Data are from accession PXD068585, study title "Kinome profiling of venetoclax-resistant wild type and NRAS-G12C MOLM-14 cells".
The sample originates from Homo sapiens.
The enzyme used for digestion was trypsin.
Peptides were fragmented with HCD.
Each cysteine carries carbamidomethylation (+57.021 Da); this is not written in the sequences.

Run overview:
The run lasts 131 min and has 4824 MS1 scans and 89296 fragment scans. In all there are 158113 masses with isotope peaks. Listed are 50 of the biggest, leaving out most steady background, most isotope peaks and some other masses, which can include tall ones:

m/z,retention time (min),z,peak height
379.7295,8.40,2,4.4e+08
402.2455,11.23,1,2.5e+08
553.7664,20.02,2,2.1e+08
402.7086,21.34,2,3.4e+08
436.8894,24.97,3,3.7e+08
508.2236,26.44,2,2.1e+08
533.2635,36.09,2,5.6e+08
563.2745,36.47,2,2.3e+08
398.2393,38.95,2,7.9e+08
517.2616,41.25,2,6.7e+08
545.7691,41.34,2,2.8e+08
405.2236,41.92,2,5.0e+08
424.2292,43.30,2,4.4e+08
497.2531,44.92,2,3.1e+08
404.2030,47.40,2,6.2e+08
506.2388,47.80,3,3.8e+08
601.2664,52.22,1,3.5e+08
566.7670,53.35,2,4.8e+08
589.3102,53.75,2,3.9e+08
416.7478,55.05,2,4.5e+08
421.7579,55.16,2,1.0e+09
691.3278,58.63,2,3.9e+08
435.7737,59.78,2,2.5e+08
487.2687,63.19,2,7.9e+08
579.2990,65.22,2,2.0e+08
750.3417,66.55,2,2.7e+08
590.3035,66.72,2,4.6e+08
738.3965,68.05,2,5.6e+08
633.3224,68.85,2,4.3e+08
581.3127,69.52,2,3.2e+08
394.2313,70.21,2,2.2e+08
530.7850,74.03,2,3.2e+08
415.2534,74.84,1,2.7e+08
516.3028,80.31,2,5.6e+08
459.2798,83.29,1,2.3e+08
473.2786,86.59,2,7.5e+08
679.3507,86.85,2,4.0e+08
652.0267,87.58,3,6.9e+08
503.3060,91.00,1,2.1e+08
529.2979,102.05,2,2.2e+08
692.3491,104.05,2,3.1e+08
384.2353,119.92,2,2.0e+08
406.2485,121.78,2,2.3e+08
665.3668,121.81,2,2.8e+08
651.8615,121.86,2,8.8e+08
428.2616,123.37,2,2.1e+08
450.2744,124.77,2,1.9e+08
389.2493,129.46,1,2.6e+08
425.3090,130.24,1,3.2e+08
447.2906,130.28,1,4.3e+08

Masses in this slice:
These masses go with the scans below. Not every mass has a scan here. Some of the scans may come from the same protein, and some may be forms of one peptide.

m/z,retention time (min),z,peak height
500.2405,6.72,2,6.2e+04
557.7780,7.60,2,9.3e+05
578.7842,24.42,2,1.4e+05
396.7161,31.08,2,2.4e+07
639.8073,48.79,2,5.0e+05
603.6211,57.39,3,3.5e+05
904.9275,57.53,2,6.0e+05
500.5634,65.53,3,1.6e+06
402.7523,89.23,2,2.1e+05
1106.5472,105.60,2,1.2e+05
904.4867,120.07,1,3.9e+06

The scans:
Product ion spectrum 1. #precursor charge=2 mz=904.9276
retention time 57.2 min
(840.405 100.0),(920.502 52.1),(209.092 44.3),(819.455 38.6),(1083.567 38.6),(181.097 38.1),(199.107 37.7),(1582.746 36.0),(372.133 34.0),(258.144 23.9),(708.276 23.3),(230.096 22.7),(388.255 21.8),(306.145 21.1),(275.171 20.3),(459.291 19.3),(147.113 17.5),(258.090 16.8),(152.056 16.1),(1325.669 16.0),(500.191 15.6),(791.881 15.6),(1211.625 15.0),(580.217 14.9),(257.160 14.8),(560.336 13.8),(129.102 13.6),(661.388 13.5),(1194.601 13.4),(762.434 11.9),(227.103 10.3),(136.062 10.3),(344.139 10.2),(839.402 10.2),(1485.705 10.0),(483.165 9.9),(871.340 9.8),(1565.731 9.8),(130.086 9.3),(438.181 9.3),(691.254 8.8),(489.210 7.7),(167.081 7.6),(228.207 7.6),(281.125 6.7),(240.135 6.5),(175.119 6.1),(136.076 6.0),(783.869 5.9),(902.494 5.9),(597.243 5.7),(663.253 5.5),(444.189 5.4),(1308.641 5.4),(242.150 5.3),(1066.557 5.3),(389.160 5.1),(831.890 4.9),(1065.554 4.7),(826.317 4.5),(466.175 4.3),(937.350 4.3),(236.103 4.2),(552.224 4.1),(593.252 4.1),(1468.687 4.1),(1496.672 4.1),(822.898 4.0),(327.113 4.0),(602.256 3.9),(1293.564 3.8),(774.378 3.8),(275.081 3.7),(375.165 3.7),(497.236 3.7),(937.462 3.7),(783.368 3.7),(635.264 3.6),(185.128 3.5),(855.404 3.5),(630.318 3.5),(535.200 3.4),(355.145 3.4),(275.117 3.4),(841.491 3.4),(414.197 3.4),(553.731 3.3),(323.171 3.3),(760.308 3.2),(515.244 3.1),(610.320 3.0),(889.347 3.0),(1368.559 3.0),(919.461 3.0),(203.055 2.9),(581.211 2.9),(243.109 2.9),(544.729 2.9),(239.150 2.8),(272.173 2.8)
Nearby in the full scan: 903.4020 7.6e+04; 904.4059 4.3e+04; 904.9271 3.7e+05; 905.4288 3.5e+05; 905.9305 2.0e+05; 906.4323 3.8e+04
Interpretation: EPPCNQYTGTTTALQK
ID confidence: 0.99
Source protein: Isoform 2 of cAMP-dependent protein kinase catalytic subunit beta (PRKACB, P22694-2)
Interpreted peaks: 129.102 y1-H2O, 130.086 y1-NH3, 136.076 immonium Y, 147.113 y1, 185.128 AL internal, 199.107 a2, 209.092 b2-H2O, 227.103 b2, 230.096 PC-CO internal, 242.150 LQ internal, 243.109 NQ internal, 257.160 y2-H2O, 258.090 PC internal, 258.144 y2-NH3, 275.081 CN internal, 275.171 y2, 306.145 b3-H2O, 355.145 PPC internal, 372.133 PCN internal, 388.255 y3, 459.291 y4, 466.175 b4-H2O, 500.191 PCNQ internal, 560.336 y5, 580.217 b5-H2O, 597.243 PPCNQ internal, 661.388 y6, 663.253 PCNQY internal, 708.276 b6-H2O, 760.308 PPCNQY internal, 762.434 y7, 783.368 y14-NH3 2+, 783.869 y14-NH3 2+ isotope, 791.881 y14 2+, 819.455 y8, 831.890 y15-NH3 2+, 840.405 y15 2+, 871.340 b7-H2O, 889.347 b7, 902.494 y9-H2O, 920.502 y9, 1065.554 y10-H2O, 1066.557 y10-H2O isotope, 1083.567 y10, 1194.601 y11-NH3, 1211.625 y11, 1308.641 y12-NH3, 1325.669 y12, 1485.705 y13, 1565.731 y14-NH3, 1582.746 y14

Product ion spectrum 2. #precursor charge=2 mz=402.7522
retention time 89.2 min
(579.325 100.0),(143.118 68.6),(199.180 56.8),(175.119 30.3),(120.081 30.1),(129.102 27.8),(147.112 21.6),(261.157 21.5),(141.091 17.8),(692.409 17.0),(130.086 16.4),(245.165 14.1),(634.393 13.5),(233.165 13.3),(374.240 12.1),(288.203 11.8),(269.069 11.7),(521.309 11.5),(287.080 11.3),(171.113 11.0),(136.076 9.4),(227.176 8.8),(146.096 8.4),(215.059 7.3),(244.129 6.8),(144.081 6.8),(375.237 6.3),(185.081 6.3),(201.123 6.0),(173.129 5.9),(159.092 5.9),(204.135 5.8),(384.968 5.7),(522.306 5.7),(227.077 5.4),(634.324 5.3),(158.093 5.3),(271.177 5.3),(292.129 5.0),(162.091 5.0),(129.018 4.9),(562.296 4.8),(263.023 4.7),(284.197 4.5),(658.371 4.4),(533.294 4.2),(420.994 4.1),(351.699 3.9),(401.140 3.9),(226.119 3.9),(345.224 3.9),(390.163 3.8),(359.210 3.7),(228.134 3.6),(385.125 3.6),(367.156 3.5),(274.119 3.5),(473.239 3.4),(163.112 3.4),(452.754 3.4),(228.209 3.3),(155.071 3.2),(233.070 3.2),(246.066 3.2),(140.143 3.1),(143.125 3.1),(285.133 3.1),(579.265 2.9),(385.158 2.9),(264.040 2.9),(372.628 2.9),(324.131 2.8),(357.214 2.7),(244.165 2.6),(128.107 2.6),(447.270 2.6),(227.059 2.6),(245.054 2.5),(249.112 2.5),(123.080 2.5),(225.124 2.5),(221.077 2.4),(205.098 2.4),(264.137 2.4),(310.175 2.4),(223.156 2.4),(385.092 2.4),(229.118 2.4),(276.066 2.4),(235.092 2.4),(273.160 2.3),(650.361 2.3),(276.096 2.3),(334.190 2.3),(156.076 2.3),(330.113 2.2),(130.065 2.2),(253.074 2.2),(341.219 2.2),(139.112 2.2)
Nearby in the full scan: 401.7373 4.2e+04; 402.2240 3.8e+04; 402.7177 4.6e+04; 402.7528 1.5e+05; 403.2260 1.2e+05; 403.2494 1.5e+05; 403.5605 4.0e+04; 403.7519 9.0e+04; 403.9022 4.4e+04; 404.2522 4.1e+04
Interpretation: GILFLNK
ID confidence: 0.95
Source protein: Serine/threonine-protein phosphatase 4 regulatory subunit 3B (PPP4R3B, Q5MIZ7) (or a close relative)
Interpreted peaks: 120.081 immonium F, 129.102 y1-H2O, 130.086 y1-NH3, 143.118 a2, 147.112 y1, 171.113 b2, 244.129 y2-NH3, 261.157 y2, 284.197 b3, 357.214 y3-NH3, 374.240 y3, 521.309 y4, 634.393 y5

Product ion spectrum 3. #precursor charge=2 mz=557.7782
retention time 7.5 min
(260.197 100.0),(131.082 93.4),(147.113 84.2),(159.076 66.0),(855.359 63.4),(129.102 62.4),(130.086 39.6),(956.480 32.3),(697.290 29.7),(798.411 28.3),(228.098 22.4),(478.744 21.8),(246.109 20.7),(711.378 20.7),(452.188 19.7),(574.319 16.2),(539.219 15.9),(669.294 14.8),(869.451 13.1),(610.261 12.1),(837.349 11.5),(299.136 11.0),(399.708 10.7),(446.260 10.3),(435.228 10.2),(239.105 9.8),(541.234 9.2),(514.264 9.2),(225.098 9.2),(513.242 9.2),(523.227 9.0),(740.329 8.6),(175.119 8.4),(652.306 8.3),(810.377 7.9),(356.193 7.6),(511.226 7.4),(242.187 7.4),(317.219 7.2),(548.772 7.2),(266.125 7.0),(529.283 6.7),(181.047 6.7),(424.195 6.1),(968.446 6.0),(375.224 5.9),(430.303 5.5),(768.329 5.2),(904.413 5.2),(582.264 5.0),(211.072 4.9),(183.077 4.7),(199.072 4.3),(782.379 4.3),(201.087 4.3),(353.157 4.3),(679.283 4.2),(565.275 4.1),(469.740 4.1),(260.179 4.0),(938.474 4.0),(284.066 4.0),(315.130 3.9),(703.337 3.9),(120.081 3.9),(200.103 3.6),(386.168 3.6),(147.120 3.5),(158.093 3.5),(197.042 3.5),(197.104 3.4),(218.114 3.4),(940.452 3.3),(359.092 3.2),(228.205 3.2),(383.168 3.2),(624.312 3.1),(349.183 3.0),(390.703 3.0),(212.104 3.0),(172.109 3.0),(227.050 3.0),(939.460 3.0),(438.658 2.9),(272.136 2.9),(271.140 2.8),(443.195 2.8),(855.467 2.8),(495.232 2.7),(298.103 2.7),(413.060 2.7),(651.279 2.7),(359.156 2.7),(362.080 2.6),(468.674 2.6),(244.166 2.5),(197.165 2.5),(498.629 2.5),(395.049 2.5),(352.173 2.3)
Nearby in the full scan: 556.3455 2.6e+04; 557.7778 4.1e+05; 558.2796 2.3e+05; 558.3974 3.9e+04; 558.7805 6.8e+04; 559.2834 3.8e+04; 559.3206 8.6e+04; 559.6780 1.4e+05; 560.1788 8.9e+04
Interpretation: SASASHQADIK
ID confidence: 0.99
Source protein: Delta(14)-sterol reductase LBR (LBR, Q14739)
Interpreted peaks: 129.102 y1-H2O, 130.086 y1-NH3, 131.082 a2, 147.113 y1, 159.076 b2, 172.109 QA-CO internal, 197.104 SH-CO internal, 200.103 QA internal, 218.114 a3, 225.098 SH internal, 228.098 b3-H2O, 242.187 y2-H2O, 246.109 b3, 260.197 y2, 266.125 HQ internal, 299.136 b4-H2O, 315.130 QAD internal, 353.157 SHQ internal, 356.193 y6 2+, 375.224 y3, 383.168 SASH internal, 386.168 b5-H2O, 390.703 y7-H2O 2+, 399.708 y7 2+, 424.195 ASHQ internal, 435.228 y8 2+, 446.260 y4, 452.188 HQAD internal, 469.740 y9-H2O 2+, 478.744 y9 2+, 513.242 a6, 514.264 y10 2+, 523.227 b6-H2O, 541.234 b6, 548.772 precursor-H2O 2+, 574.319 y5, 651.279 b7-H2O, 669.294 b7, 711.378 y6, 740.329 b8, 798.411 y7, 837.349 b9-H2O, 855.359 b9, 869.451 y8, 938.474 y9-H2O, 939.460 y9-NH3, 940.452 a10, 956.480 y9, 968.446 b10

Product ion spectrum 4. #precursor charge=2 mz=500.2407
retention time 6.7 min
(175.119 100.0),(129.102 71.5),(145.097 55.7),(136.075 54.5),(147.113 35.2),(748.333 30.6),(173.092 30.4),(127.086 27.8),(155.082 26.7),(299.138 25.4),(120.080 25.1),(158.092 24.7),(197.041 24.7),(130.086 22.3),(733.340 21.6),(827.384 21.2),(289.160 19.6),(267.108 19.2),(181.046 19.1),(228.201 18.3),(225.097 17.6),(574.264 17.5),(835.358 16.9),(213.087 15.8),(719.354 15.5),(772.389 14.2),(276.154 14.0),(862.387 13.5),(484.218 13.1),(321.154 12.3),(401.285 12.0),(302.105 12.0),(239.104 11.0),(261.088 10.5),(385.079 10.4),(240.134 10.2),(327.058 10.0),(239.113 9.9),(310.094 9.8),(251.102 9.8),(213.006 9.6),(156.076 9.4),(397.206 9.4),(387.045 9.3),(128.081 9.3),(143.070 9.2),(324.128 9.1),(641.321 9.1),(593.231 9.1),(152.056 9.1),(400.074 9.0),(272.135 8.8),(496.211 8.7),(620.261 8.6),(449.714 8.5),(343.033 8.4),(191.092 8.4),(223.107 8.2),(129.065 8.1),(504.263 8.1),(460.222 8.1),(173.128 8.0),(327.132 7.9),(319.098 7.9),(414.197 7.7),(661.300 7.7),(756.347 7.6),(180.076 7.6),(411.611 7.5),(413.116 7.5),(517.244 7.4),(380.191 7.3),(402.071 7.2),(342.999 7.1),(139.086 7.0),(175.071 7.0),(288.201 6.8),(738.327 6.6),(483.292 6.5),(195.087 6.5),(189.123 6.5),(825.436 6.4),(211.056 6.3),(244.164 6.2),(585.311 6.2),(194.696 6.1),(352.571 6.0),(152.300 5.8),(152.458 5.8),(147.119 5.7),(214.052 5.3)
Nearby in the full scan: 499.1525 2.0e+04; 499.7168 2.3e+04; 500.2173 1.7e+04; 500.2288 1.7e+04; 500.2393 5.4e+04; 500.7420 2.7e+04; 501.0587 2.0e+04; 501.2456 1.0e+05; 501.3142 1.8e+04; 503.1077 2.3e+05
Interpretation: TAADHVEEK
ID confidence: 0.99
Source protein: Rab GTPase-binding effector protein 1 (RABEP1, Q15276)
Interpreted peaks: 129.102 y1-H2O, 130.086 y1-NH3, 145.097 a2, 147.113 y1, 155.082 b2-H2O, 173.092 b2, 276.154 y2, 324.128 ADH internal, 414.197 y7 2+, 449.714 y8 2+, 496.211 b5, 504.263 y4, 641.321 y5, 756.347 y6, 827.384 y7, 835.358 b8-H2O

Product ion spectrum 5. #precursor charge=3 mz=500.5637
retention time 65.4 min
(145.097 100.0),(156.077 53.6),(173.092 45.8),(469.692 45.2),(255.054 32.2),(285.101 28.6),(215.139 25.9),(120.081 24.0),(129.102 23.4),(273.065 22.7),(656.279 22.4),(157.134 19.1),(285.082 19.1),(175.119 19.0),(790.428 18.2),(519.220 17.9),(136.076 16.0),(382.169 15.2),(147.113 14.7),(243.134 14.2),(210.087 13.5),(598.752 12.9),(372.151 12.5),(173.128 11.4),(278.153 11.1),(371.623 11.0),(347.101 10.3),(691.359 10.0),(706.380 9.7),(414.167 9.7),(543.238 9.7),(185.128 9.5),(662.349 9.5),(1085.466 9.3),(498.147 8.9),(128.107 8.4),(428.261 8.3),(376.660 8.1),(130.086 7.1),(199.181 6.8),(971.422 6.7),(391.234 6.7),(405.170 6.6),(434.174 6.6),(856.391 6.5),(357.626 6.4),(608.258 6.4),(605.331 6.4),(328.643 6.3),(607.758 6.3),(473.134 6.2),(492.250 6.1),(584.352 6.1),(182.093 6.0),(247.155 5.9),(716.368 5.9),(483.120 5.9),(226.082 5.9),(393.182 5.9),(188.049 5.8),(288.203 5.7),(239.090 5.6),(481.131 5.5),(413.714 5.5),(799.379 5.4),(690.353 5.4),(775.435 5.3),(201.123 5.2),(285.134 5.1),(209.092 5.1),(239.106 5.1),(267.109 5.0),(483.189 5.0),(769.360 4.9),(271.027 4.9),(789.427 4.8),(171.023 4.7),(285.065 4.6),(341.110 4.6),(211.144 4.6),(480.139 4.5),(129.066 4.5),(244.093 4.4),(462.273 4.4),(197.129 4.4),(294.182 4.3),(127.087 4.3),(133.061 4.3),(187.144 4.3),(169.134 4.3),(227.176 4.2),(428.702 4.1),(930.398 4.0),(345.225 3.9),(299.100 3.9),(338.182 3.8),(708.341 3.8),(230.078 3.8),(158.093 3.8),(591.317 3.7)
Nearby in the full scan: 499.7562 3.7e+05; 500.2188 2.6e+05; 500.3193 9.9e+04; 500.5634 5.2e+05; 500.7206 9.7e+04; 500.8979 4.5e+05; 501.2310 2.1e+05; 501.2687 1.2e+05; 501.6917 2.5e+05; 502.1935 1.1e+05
Interpretation: TALENDSLHFSEH
ID confidence: 0.99
Source protein: Isoform 2 of cAMP-dependent protein kinase catalytic subunit beta (PRKACB, P22694-2)
Interpreted peaks: 120.081 immonium F, 145.097 a2, 156.077 y1, 173.092 b2, 267.109 y2-H2O, 328.643 y5 2+, 338.182 SLH internal, 372.151 y3, 428.702 y7 2+, 519.220 y4, 543.238 y9 2+, 598.752 y10-H2O 2+, 607.758 y10 2+, 608.258 y10 2+ isotope, 656.279 y5, 769.360 y6, 856.391 y7, 971.422 y8, 1085.466 y9

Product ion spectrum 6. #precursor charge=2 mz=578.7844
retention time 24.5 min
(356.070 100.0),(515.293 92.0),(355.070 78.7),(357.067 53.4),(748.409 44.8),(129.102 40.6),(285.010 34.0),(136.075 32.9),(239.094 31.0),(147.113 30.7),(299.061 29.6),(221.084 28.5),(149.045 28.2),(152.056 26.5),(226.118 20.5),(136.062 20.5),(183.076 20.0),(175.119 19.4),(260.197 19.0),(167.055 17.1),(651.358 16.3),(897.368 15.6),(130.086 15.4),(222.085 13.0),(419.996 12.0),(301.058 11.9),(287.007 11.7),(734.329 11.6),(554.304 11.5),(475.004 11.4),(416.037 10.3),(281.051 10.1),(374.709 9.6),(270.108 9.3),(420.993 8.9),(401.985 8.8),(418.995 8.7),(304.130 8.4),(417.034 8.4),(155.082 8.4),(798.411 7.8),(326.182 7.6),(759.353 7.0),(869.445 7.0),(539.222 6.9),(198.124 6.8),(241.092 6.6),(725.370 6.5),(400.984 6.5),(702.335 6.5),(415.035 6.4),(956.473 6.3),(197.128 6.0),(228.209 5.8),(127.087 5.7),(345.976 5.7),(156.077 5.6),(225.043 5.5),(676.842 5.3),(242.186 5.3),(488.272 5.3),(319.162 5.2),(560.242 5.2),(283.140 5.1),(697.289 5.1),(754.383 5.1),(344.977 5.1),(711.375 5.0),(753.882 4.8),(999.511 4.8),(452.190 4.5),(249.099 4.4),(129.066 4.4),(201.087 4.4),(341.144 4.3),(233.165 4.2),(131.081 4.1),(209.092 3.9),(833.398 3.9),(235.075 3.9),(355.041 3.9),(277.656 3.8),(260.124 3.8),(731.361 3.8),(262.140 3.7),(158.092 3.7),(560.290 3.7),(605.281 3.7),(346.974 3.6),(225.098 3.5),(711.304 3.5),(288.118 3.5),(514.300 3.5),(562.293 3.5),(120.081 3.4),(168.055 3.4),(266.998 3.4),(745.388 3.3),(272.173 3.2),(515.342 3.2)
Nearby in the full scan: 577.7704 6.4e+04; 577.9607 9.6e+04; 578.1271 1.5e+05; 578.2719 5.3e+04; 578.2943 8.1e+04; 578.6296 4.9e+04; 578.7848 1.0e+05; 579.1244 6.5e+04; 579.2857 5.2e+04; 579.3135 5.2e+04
Interpretation: (ac)-SASASHQADIK
ID confidence: 0.40
Competing matches: other (confidence 0.60)
Source protein: Delta(14)-sterol reductase LBR (LBR, Q14739), if the peptide is right
Interpreted peaks: 129.102 y1-H2O, 130.086 y1-NH3, 147.113 y1, 183.076 b2-H2O, 201.087 b2, 242.186 y2-H2O, 260.124 a3, 260.197 y2, 270.108 b3-H2O, 288.118 b3, 341.144 b4-H2O, 711.304 b7, 711.375 y6, 798.411 y7, 869.445 y8, 897.368 b9, 956.473 y9

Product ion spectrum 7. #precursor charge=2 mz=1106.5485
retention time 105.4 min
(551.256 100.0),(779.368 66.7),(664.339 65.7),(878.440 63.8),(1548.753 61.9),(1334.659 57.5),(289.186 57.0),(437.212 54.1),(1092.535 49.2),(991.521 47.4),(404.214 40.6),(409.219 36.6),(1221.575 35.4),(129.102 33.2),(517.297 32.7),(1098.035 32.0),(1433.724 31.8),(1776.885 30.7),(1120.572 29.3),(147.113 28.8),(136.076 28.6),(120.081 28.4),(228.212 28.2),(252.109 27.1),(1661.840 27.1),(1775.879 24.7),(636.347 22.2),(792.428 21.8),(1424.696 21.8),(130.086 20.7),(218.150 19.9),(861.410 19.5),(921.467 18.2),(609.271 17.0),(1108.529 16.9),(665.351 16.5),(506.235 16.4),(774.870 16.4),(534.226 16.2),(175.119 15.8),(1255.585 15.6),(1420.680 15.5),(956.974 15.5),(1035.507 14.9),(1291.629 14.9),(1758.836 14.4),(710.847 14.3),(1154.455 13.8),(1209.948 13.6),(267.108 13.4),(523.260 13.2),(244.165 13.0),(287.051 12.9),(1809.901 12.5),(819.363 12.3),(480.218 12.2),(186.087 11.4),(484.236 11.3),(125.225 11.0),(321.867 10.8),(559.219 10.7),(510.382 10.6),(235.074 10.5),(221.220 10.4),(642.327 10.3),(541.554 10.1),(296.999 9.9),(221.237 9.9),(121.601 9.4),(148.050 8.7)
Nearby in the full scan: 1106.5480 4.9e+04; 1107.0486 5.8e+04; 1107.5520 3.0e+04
Interpretation: unknown

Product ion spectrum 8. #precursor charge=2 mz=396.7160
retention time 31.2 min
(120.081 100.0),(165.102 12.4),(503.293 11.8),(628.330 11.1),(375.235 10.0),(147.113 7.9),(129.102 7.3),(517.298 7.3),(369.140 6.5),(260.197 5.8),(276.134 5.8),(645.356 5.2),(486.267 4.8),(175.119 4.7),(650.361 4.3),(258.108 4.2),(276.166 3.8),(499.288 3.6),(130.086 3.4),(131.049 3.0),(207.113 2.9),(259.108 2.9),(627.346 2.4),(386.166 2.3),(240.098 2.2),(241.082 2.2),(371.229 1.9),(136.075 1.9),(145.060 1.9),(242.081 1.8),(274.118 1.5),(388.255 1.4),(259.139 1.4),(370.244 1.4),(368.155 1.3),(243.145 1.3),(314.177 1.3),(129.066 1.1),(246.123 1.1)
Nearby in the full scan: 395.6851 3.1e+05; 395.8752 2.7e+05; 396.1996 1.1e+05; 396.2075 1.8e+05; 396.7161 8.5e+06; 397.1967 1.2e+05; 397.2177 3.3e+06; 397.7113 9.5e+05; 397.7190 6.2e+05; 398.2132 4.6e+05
Interpretation: FQEAAVK
ID confidence: 0.45
Competing matches: QFEAAVK (confidence 0.30); other (confidence 0.25)
Two adjacent residues could be the other way round.
Interpreted peaks (best match): 120.081 immonium F, 129.102 y1-H2O, 130.086 y1-NH3, 147.113 y1, 240.098 QE-H2O internal, 258.108 QE internal, 259.108 b2-NH3, 276.134 b2, 314.177 y6-H2O 2+, 370.244 y4-H2O, 371.229 y4-NH3, 388.255 y4, 499.288 y5-H2O, 517.298 y5, 627.346 y6-H2O, 628.330 y6-NH3, 645.356 y6

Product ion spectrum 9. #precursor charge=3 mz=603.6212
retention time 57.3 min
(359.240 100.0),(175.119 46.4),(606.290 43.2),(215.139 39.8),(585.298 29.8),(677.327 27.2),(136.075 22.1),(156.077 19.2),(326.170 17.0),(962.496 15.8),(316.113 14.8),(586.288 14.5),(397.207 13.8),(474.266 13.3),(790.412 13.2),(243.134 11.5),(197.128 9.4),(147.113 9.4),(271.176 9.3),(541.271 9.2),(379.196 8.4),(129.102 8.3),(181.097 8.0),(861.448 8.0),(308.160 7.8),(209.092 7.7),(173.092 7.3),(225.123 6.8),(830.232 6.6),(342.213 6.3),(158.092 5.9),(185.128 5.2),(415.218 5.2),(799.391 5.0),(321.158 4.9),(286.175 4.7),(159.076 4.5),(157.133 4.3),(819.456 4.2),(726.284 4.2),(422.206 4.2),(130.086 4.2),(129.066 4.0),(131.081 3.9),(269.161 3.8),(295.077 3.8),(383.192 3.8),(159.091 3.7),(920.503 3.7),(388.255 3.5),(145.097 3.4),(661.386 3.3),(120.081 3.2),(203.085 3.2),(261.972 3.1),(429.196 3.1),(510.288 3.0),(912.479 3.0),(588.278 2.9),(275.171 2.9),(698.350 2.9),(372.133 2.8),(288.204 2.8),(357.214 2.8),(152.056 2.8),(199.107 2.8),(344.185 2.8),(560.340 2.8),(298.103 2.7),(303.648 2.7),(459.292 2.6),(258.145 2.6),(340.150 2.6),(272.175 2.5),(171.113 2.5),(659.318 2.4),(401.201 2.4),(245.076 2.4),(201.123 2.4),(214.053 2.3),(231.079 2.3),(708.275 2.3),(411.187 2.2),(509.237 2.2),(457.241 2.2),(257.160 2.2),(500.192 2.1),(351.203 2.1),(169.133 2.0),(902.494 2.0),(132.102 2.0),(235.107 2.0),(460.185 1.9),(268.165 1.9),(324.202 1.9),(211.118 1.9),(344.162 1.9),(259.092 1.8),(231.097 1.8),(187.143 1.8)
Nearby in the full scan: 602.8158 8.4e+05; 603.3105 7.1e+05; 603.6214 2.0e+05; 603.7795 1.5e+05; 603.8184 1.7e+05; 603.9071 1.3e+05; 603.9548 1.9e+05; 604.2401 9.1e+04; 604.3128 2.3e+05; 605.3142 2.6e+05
The same neutral mass as scan 1, in a different charge state and at about the same time. Recurring here: that scan's y1, y2, y3, y4, y5, y6, y8 and y9.
Interpretation: EPPCNQYTGTTTALQK
ID confidence: 0.90
Source protein: Isoform 2 of cAMP-dependent protein kinase catalytic subunit beta (PRKACB, P22694-2)
Interpreted peaks: 129.102 y1-H2O, 130.086 y1-NH3, 136.075 immonium Y, 147.113 y1, 199.107 a2, 209.092 b2-H2O, 257.160 y2-H2O, 258.145 y2-NH3, 275.171 y2, 388.255 y3, 459.292 y4, 560.340 y5, 661.386 y6, 708.275 b6-H2O, 726.284 b6, 819.456 y8, 902.494 y9-H2O, 920.503 y9

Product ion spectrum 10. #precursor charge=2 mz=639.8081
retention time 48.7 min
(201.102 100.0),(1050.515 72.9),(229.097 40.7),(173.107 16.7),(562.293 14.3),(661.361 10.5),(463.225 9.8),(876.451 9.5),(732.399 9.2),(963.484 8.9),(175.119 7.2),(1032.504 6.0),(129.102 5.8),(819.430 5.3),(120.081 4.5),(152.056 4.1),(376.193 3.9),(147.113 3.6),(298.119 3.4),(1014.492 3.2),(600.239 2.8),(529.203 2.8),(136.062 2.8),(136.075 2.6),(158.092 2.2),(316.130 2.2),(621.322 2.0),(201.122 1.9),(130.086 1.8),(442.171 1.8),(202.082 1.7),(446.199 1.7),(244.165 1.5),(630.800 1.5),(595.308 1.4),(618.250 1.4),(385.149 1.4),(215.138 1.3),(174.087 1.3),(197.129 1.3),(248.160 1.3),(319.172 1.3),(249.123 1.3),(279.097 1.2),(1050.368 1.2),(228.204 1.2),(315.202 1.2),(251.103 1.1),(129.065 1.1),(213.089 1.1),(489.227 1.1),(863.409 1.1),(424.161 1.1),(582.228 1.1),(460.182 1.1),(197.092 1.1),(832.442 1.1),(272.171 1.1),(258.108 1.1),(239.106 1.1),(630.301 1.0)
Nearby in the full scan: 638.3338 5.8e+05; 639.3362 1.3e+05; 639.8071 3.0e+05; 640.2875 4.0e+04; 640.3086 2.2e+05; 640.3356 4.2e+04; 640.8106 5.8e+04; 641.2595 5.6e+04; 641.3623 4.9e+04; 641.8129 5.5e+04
Interpretation: unknown

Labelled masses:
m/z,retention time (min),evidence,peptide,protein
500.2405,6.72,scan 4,TAADHVEEK,RABEP1
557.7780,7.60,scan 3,SASASHQADIK,LBR
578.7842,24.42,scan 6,(ac)-SASASHQADIK (only a guess),"LBR, if the peptide is right"
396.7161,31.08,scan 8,FQEAAVK (only a guess),-
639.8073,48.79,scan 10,unknown,-
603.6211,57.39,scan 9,EPPCNQYTGTTTALQK,PRKACB
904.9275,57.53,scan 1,EPPCNQYTGTTTALQK,PRKACB
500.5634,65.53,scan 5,TALENDSLHFSEH,PRKACB
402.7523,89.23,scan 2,GILFLNK,PPP4R3B (or a close relative)
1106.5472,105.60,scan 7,unknown,-
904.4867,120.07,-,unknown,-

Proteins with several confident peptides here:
- Scans 1, 5 and 9: 2 peptides of Isoform 2 of cAMP-dependent protein kinase catalytic subunit beta (PRKACB, P22694-2). These scans cover residues 6-21 and 43-55 of its 398 residues.